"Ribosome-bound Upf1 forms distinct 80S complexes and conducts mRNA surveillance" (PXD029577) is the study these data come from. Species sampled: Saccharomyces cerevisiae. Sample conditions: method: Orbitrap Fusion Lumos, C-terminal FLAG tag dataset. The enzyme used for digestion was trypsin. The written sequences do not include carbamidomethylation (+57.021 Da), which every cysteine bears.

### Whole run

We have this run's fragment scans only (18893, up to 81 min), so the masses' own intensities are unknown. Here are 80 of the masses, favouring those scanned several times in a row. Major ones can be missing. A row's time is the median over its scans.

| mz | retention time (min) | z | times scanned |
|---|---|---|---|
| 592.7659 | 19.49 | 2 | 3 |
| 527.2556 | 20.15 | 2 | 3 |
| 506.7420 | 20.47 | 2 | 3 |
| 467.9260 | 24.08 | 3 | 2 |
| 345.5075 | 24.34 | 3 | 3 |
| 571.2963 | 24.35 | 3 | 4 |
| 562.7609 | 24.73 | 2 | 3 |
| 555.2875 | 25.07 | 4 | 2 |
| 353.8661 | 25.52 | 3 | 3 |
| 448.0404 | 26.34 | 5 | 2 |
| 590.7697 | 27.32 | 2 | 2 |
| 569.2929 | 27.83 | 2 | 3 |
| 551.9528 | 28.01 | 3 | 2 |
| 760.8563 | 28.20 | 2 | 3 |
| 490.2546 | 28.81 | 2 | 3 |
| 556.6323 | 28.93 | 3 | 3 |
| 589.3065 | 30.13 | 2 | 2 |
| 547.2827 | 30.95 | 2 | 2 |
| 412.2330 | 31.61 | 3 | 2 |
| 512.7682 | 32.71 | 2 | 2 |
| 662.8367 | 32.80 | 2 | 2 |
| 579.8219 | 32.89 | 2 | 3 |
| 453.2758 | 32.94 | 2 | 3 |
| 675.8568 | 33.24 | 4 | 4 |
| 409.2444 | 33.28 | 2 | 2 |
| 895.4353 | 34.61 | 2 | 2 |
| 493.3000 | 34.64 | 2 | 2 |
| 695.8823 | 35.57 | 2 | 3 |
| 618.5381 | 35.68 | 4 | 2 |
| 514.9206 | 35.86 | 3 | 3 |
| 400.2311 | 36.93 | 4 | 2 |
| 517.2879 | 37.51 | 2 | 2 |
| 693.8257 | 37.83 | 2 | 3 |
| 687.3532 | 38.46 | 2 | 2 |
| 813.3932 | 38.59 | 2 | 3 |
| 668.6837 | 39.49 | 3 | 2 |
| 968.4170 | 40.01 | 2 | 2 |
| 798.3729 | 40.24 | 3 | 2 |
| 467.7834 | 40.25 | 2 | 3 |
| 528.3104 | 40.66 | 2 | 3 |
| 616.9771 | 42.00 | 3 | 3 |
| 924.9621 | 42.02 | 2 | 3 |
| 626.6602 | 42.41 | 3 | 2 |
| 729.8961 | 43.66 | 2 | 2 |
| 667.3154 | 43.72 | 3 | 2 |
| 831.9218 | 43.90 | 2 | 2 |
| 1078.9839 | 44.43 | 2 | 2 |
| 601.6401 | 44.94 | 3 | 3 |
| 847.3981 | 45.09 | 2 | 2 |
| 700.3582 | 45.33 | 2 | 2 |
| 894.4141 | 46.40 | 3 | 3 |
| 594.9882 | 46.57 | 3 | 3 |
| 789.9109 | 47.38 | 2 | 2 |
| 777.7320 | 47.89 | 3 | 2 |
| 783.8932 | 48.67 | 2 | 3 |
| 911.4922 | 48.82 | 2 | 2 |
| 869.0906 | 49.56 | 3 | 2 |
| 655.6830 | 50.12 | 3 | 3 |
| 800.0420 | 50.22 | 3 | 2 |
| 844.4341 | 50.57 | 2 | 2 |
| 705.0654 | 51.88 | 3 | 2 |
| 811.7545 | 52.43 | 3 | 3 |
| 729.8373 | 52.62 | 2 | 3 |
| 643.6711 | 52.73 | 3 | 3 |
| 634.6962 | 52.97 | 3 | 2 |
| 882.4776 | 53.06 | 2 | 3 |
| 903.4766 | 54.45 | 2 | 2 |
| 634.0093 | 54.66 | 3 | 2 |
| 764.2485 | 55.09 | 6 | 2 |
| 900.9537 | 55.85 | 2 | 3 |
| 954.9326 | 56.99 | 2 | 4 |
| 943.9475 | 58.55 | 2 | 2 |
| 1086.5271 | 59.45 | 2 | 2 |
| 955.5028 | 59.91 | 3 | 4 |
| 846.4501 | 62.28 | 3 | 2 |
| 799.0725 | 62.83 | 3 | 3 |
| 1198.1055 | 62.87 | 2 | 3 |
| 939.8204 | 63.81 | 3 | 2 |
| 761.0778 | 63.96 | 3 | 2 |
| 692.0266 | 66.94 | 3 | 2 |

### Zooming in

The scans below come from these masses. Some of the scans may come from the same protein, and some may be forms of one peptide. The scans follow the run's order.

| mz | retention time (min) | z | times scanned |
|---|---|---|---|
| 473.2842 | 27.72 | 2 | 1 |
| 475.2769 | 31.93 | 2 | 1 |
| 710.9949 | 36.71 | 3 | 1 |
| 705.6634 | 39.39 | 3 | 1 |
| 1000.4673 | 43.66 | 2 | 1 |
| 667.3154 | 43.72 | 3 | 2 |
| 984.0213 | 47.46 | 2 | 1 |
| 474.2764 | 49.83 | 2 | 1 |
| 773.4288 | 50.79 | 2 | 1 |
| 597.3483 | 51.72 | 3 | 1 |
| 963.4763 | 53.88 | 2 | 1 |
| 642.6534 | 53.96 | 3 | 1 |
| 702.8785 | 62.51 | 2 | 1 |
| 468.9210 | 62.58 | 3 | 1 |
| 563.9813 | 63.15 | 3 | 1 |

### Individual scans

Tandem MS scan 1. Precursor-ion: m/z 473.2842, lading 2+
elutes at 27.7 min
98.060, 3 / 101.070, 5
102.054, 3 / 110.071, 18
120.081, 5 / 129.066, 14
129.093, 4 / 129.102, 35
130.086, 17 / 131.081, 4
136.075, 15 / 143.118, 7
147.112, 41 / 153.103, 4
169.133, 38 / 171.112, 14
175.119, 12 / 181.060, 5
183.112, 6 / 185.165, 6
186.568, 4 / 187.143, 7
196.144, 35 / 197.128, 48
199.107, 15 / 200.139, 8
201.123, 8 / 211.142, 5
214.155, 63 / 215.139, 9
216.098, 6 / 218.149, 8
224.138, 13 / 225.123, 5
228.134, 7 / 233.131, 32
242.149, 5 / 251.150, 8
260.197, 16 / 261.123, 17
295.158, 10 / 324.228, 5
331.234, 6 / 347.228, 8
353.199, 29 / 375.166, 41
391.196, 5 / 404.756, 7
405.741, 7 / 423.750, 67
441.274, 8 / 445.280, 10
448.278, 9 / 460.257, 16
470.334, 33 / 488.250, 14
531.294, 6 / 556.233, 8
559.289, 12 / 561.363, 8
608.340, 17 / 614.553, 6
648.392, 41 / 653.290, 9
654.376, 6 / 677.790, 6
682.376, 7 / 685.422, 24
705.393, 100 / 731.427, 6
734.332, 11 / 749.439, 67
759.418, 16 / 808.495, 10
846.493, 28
Peak annotations:
129.102  y1-H2O
130.086  y1-NH3
147.112  y1
169.133  a2
197.128  b2
260.197  y2
347.228  y3
423.750  y8++
448.278  y4
561.363  y5
648.392  y6
731.427  y7-H2O
749.439  y7
846.493  y8
Suggested sequence: VPTSLTSIK
ID confidence: 99%
Competing matches: -

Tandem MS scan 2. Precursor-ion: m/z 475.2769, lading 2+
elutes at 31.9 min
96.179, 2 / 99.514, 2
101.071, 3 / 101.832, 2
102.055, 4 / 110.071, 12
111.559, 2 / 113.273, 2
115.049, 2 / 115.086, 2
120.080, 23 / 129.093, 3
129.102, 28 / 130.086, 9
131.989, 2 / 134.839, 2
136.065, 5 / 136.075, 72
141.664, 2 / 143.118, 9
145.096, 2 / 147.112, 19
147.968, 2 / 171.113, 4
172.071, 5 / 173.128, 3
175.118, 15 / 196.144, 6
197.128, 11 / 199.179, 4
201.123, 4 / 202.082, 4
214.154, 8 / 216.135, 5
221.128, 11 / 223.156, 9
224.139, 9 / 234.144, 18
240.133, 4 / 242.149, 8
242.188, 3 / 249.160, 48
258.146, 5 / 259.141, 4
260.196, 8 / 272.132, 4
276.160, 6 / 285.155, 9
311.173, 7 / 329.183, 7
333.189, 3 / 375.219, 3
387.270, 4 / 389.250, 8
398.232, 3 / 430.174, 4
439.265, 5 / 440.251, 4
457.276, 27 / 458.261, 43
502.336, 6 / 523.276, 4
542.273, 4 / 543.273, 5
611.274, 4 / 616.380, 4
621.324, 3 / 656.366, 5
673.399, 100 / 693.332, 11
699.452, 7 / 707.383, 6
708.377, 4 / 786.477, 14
Peak annotations:
136.075  immonium Y
175.118  y1
249.160  a2
259.141  b2-H2O
285.155  int. IGN
389.250  y3
502.336  y4
616.380  y5
656.366  b6-H2O
673.399  y6
786.477  y7
Suggested sequence: YIGNLITR
ID confidence: 99%
Competing matches: -

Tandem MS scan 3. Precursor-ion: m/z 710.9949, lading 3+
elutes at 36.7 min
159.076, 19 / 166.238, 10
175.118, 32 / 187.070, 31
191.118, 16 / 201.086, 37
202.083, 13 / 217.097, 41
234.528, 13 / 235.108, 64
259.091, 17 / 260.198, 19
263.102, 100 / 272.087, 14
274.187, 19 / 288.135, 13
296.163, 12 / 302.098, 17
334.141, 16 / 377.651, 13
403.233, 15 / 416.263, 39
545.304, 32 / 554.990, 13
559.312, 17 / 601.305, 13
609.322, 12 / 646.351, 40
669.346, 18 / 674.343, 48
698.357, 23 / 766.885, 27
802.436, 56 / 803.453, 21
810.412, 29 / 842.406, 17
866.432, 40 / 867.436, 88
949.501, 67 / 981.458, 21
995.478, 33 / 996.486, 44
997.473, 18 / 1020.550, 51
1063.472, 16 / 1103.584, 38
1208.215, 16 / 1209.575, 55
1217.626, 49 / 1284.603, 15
Peak annotations:
175.118  y1
235.108  a2
263.102  b2
334.141  b3
416.263  y4
545.304  y5
674.343  y6
802.436  y7
842.406  y15++
949.501  y8
1020.550  y9
1103.584  y10-CH4SO
1217.626  y11-CH4SO
Suggested sequence: FDANSSDINM(ox)AFKEEGALR
ID confidence: 99%
Competing matches: -

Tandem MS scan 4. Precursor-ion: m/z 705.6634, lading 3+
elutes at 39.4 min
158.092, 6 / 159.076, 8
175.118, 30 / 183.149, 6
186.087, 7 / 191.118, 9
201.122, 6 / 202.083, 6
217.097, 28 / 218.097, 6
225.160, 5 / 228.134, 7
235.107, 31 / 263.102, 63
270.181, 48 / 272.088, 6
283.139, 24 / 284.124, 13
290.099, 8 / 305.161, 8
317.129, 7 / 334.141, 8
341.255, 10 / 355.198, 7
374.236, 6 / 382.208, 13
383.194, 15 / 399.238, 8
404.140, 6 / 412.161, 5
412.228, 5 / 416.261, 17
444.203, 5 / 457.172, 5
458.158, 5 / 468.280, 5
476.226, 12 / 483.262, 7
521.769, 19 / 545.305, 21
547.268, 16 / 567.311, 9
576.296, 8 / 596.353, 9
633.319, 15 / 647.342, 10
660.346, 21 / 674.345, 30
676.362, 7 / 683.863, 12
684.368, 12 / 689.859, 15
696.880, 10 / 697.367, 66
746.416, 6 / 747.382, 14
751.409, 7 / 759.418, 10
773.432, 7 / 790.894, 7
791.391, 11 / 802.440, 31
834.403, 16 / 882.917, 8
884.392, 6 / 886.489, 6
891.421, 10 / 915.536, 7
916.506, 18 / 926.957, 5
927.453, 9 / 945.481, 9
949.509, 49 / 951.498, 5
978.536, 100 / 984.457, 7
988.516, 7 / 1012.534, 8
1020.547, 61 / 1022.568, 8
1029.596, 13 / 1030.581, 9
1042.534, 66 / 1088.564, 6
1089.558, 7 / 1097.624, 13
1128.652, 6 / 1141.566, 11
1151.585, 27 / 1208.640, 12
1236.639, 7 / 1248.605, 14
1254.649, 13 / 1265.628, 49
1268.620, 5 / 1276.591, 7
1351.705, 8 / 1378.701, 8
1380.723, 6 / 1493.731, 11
Against scan 3, this peptide measures about 15.99 Da lighter. Shared peaks include that scan's b3, y1, y4, y5, y6, y7, y8 and y9. Shifted by that mass, divided by the ion's charge: that scan's y15++ to 834.403.
Peak annotations:
158.092  y1-NH3
175.118  y1
235.107  a2
263.102  b2
272.088  int. SSD-H2O
290.099  int. SSD
317.129  int. NMA
334.141  b3
399.238  y4-NH3
404.140  int. NSSD
416.261  y4
545.305  y5
576.296  y10++
633.319  y11++
674.345  y6
689.859  y12++
790.894  y14++
791.391  y14++ iso1
802.440  y7
834.403  y15++
882.917  y16-NH3++
891.421  y16++
949.509  y8
984.457  y18++
1020.547  y9
1151.585  y10
1248.605  y11-NH3
1265.628  y11
1378.701  y12
1493.731  y13
Suggested sequence: FDANSSDINMAFKEEGALR
ID confidence: 99%
Competing matches: -

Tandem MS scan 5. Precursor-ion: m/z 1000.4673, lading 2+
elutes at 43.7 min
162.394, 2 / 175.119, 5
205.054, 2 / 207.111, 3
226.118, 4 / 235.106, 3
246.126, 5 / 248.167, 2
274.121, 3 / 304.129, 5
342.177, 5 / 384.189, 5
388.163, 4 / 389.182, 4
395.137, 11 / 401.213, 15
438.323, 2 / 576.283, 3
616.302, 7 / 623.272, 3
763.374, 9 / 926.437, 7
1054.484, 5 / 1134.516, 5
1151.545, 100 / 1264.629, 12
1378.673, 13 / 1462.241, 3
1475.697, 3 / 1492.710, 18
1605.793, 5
Peak annotations:
175.119  y1
207.111  a2
226.118  int. PQ
235.106  b2
246.126  int. CL-CO
274.121  int. CL
342.177  int. LNN
384.189  y3-NH3
388.163  int. CLN
389.182  int. PQY
395.137  b3
401.213  y3
576.283  y9++
616.302  y5
763.374  y6
926.437  y7
1054.484  y8
1134.516  y9-NH3
1151.545  y9
1264.629  y10
1378.673  y11
1475.697  y12-NH3
1492.710  y12
1605.793  y13
Suggested sequence: YACLNNLPQYFSQPER
ID confidence: 99%
Competing matches: -

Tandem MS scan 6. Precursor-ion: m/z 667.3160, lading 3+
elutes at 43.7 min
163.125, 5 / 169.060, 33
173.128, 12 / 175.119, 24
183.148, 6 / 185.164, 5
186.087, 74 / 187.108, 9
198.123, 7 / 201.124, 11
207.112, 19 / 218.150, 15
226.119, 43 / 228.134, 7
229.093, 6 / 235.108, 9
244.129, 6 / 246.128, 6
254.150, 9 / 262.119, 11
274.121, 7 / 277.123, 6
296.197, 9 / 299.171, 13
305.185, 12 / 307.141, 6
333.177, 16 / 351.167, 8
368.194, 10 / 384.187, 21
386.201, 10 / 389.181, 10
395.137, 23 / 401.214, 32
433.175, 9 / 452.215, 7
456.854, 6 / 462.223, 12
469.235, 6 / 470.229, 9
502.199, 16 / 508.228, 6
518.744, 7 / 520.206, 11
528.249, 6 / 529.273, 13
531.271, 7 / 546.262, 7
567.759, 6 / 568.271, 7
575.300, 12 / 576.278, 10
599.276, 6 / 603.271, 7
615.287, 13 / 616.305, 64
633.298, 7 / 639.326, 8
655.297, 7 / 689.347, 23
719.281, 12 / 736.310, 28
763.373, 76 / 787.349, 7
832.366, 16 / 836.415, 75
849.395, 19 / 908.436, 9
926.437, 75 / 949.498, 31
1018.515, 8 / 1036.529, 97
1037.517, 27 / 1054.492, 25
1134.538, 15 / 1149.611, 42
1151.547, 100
Same neutral mass as scan 5, in a different charge state and at about the same time. Shared peaks include scan 5's y1, y3, y5, y6, y7, y8, y9 and y9++.
Peak annotations:
175.119  y1
198.123  int. PQ-CO
207.112  a2
226.119  int. PQ
228.134  int. LN
229.093  int. NN
235.108  b2
246.128  int. CL-CO
274.121  int. CL
384.187  y3-NH3
389.181  int. PQY
395.137  b3
401.214  y3
508.228  b4
518.744  y8-H2O++
529.273  y4
567.759  y9-NH3++
576.278  y9++
599.276  y5-NH3
616.305  y5
719.281  b6-NH3
736.310  b6
763.373  y6
832.366  b7-NH3
849.395  b7
926.437  y7
1054.492  y8
1151.547  y9
Suggested sequence: YACLNNLPQYFSQPER
ID confidence: 99%
Competing matches: -
Likely co-fragmented peptide: GQISIFNIEDAK/2 at m/z 667.85, with b2 186.087, y2 218.150, b3 299.171, y3 333.177, b4 386.201, y4 462.223, y5 575.300, y6 689.347, y7 836.415, y8 949.498, y9 1036.529, y10 1149.611

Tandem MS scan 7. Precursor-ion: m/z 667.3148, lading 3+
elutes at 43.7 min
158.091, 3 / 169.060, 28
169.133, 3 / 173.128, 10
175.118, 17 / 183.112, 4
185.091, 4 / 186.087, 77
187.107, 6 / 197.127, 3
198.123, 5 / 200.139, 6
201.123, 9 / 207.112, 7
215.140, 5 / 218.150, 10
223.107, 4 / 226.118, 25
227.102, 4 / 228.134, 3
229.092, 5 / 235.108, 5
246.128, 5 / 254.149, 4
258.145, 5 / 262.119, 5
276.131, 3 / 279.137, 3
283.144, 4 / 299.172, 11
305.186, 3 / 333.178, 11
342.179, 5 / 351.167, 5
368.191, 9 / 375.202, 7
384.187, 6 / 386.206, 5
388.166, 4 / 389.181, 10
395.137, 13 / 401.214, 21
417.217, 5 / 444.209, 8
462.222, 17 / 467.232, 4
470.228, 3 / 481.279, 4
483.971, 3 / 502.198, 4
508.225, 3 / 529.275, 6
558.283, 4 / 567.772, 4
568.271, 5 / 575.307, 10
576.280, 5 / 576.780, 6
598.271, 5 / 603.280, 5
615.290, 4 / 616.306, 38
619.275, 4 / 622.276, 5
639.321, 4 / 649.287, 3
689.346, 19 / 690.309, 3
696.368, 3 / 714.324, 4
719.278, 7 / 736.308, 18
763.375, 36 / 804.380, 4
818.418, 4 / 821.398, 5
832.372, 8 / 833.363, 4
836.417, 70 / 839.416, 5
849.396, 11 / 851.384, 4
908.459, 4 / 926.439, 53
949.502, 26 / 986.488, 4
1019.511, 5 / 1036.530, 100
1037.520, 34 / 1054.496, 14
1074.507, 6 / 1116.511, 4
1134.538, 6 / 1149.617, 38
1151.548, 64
The same neutral mass as scan 5, in a different charge state and at about the same time. Recurring here: scan 5's y1, y3, y5, y6, y7, y8, y9 and y9++.
Peak annotations:
158.091  y1-NH3
175.118  y1
207.112  a2
235.108  b2
342.179  int. LNN
384.187  y3-NH3
388.166  int. CLN
389.181  int. PQY
395.137  b3
401.214  y3
508.225  b4
529.275  y4
567.772  y9-NH3++
568.271  y9-NH3++ iso1
576.280  y9++
576.780  y9++ iso1
616.306  y5
719.278  b6-NH3
736.308  b6
763.375  y6
821.398  a7
832.372  b7-NH3
849.396  b7
926.439  y7
1054.496  y8
1074.507  b9
1151.548  y9
Suggested sequence: YACLNNLPQYFSQPER
ID confidence: 99%
Competing matches: -
Likely co-fragmented peptide: GQISIFNIEDAK/2 at m/z 667.85, with b2 186.087, y2 218.150, b3 299.172, y3 333.178, b4 386.206, y4 462.222, y5 575.307, y6 689.346, y7 836.417, y8 949.502, y9 1036.530, y10 1149.617

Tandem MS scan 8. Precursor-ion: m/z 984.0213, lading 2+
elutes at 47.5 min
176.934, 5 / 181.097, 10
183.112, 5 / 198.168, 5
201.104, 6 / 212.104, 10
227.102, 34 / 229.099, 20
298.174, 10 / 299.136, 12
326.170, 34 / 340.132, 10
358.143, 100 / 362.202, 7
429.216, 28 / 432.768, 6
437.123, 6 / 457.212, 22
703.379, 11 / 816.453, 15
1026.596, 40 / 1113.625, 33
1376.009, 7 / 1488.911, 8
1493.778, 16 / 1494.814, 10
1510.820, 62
Peak annotations:
201.104  a2
212.104  int. PN
227.102  int. PE
229.099  b2
298.174  int. SPL
299.136  int. PNS
326.170  int. PEV
340.132  b3-H2O
358.143  b3
362.202  y3
429.216  a4
457.212  b4
703.379  y6
816.453  y7
1026.596  y9
1113.625  y10
1493.778  y14-NH3
1510.820  y14
Suggested sequence: MPEVPNSVSPLLNNLTNK
ID confidence: 90%
Competing matches: -

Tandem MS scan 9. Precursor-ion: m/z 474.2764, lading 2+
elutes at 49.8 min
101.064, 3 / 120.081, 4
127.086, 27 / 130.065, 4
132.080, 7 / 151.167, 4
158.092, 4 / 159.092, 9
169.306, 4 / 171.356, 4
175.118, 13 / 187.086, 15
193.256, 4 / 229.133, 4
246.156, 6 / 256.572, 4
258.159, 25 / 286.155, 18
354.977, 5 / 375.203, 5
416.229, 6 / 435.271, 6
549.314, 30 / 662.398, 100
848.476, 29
Peak annotations:
120.081  immonium F
158.092  y1-NH3
159.092  immonium W
175.118  y1
258.159  a2
286.155  b2
375.203  int. LNF
416.229  y6-NH3++
435.271  y3
549.314  y4
662.398  y5
848.476  y6
Suggested sequence: VWLNFLR
ID confidence: 99%
Competing matches: -

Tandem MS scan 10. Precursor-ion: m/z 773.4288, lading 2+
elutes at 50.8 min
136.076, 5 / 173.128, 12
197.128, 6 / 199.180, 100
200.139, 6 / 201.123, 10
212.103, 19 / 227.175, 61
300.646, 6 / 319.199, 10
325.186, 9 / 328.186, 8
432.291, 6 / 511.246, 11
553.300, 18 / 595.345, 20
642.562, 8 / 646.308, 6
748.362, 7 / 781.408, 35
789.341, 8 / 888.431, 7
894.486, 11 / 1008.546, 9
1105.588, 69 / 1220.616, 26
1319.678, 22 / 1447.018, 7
Peak annotations:
136.076  immonium Y
199.180  a2
200.139  y2-H2O
201.123  y2-NH3
212.103  int. PN
227.175  b2
319.199  y3
325.186  int. PNI
328.186  int. IVD
553.300  y10++
595.345  y5
781.408  y7
894.486  y8
1008.546  y9
1105.588  y10
1220.616  y11
1319.678  y12
Suggested sequence: LIVDPNIADYITAK
ID confidence: 99%
Competing matches: -

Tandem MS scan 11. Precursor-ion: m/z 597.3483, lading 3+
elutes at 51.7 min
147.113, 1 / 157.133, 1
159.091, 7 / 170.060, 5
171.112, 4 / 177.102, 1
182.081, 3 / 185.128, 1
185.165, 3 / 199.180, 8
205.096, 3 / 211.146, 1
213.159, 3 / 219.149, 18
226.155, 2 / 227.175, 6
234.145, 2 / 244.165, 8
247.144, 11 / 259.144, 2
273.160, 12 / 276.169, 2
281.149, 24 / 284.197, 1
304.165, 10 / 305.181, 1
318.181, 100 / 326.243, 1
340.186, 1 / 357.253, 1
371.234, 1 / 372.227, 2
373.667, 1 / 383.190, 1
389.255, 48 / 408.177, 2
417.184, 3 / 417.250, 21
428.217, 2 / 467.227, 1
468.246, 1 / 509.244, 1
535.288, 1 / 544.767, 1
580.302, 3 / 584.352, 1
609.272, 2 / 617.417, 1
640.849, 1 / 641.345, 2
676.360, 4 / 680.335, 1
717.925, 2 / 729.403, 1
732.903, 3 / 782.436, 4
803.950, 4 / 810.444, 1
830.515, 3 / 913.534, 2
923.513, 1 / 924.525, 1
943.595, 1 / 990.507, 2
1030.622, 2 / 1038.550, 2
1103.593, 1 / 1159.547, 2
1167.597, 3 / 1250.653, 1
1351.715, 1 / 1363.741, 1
Peak annotations:
147.113  y1
199.180  a2
227.175  b2
234.145  y2
305.181  y3
326.243  b3
468.246  y4
640.849  y11++
676.360  y12++
732.903  y13++
782.436  y14++
810.444  y7
923.513  y8
1038.550  y9
1167.597  y10
1351.715  y12
Suggested sequence: ILVLALEDLKDVYASK
ID confidence: 90%
Competing matches: -

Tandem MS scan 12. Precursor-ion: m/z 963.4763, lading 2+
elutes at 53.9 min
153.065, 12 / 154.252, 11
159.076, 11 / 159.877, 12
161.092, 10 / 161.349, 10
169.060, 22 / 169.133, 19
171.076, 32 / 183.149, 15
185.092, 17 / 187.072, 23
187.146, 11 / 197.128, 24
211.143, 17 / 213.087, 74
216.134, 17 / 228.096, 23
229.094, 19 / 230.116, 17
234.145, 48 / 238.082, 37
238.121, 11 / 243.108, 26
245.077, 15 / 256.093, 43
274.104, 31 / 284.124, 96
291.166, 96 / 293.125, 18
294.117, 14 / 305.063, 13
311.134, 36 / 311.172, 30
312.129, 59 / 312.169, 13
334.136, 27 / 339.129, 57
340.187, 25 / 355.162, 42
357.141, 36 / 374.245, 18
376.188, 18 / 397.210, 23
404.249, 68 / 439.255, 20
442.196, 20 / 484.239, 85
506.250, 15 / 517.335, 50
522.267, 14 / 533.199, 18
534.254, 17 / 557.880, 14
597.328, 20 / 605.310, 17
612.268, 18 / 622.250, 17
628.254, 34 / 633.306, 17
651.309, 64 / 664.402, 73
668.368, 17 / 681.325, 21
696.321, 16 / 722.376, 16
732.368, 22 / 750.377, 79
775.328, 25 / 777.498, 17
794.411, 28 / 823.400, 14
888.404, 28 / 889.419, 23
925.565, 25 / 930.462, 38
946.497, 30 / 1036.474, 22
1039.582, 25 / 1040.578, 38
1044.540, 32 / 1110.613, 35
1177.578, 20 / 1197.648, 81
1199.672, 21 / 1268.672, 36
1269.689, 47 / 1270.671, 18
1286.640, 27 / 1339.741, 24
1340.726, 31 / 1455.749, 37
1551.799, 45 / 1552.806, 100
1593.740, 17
Peak annotations:
159.076  a2
169.060  b2-H2O
187.072  b2
216.134  y2-H2O
234.145  y2
256.093  b3-H2O
274.104  b3
284.124  int. PDA
291.166  y3
355.162  int. PDAA
357.141  b4-H2O
374.245  int. IFL
376.188  int. DFI
404.249  y4
442.196  int. PDAAS
517.335  y5
664.402  y6
1039.582  y9
1110.613  y10
1197.648  y11
1268.672  y12
1551.799  y15
Suggested sequence: EGSTPDAASADFIFLIGSK
ID confidence: 99%
Competing matches: -

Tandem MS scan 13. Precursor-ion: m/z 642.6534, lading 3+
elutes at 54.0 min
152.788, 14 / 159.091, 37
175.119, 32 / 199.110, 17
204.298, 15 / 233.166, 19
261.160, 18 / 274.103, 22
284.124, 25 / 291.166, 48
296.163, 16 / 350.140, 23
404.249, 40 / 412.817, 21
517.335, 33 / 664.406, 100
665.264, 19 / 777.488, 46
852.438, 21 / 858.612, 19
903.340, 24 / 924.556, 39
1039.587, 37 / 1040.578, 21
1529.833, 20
The same neutral mass as scan 12, at another charge and at about the same time. Shared peaks include that scan's b3, y3, y4, y5, y6 and y9.
Peak annotations:
199.110  int. TP
233.166  int. FI-CO
261.160  int. FI
274.103  b3
284.124  int. PDA
291.166  y3
404.249  y4
517.335  y5
664.406  y6
777.488  y7
924.556  y8
1039.587  y9
Suggested sequence: EGSTPDAASADFIFLIGSK
ID confidence: 90%
Competing matches: -

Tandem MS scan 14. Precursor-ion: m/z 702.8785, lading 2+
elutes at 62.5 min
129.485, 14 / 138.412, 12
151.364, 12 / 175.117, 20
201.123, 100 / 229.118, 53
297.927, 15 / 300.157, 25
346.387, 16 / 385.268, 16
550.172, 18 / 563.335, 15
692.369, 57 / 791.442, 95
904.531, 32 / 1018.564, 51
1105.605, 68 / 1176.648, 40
Peak annotations:
175.117  y1
201.123  a2
229.118  b2
300.157  b3
563.335  y4
692.369  y5
791.442  y6
904.531  y7
1018.564  y8
1105.605  y9
1176.648  y10
Suggested sequence: DLASNLVEQFLR
ID confidence: 99%
Competing matches: -

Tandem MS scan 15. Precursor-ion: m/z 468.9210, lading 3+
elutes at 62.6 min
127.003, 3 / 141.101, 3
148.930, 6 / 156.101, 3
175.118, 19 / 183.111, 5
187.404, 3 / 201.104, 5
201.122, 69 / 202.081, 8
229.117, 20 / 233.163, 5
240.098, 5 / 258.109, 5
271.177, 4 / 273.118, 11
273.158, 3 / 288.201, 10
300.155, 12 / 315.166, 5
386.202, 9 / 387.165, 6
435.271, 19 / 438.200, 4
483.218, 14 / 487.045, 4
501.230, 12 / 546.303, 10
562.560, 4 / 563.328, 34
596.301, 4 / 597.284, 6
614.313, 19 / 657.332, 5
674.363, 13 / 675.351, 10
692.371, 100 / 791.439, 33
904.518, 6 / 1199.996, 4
The same neutral mass as scan 14, at another charge and at about the same time. Shared peaks include that scan's b2, b3, y1, y4, y5, y6 and y7.
Peak annotations:
175.118  y1
201.122  a2
202.081  int. SN
229.117  b2
240.098  int. EQ-H2O
258.109  int. EQ
271.177  y2-NH3
273.118  int. ASN
288.201  y2
300.155  b3
315.166  int. SNL
386.202  int. LASN
435.271  y3
483.218  b5-H2O
501.230  b5
546.303  y4-NH3
563.328  y4
596.301  b6-H2O
597.284  b6-NH3
614.313  b6
674.363  y5-H2O
675.351  y5-NH3
692.371  y5
791.439  y6
904.518  y7
Suggested sequence: DLASNLVEQFLR
ID confidence: 99%
Competing matches: -

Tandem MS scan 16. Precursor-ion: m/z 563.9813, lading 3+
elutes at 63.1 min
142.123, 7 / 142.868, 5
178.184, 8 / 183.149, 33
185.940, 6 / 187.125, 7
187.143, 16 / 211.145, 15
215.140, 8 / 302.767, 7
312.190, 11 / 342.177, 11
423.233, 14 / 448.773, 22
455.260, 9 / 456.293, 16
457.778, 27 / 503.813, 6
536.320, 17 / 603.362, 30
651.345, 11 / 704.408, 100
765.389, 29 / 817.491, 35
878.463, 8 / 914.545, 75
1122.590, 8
Peak annotations:
342.177  b3
423.233  y3
455.260  b4
536.320  y4
651.345  y5
765.389  y6
878.463  y7
1122.590  y9
Suggested sequence: LNNILPFINDIFTR
ID confidence: 99%
Competing matches: -

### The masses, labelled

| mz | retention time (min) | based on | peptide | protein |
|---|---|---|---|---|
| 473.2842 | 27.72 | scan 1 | VPTSLTSIK | PRP8 |
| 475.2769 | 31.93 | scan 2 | YIGNLITR | PRP8 |
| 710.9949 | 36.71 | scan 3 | FDANSSDINM(ox)AFKEEGALR | SXM1 |
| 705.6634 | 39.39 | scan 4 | FDANSSDINMAFKEEGALR | SXM1 |
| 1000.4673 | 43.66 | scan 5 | YACLNNLPQYFSQPER | SXM1 |
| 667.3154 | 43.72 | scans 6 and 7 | YACLNNLPQYFSQPER | SXM1 |
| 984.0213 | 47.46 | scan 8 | MPEVPNSVSPLLNNLTNK | SXM1 |
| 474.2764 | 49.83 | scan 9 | VWLNFLR | PRP8 |
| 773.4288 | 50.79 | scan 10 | LIVDPNIADYITAK | PRP8 |
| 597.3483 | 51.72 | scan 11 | ILVLALEDLKDVYASK | PRP8 |
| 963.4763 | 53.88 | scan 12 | EGSTPDAASADFIFLIGSK | SXM1 |
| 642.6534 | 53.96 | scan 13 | EGSTPDAASADFIFLIGSK | SXM1 |
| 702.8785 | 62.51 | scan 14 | DLASNLVEQFLR | SXM1 |
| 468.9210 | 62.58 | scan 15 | DLASNLVEQFLR | SXM1 |
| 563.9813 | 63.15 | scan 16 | LNNILPFINDIFTR | SXM1 |

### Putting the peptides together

- Scans 1, 2, 9, 10 and 11: 5 peptides of Pre-mRNA-splicing factor 8 (PRP8, P33334). These scans cover residues 710-716, 725-732, 911-926, 1072-1085 and 1234-1242 of its 2413 residues.
- Scans 3, 4, 5, 6, 7, 8, 12, 13, 14, 15 and 16: 6 peptides of Importin beta SMX1 (SXM1, Q04175). These scans cover residues 204-219, 379-397, 402-434, 575-586 and 829-846 of its 944 residues.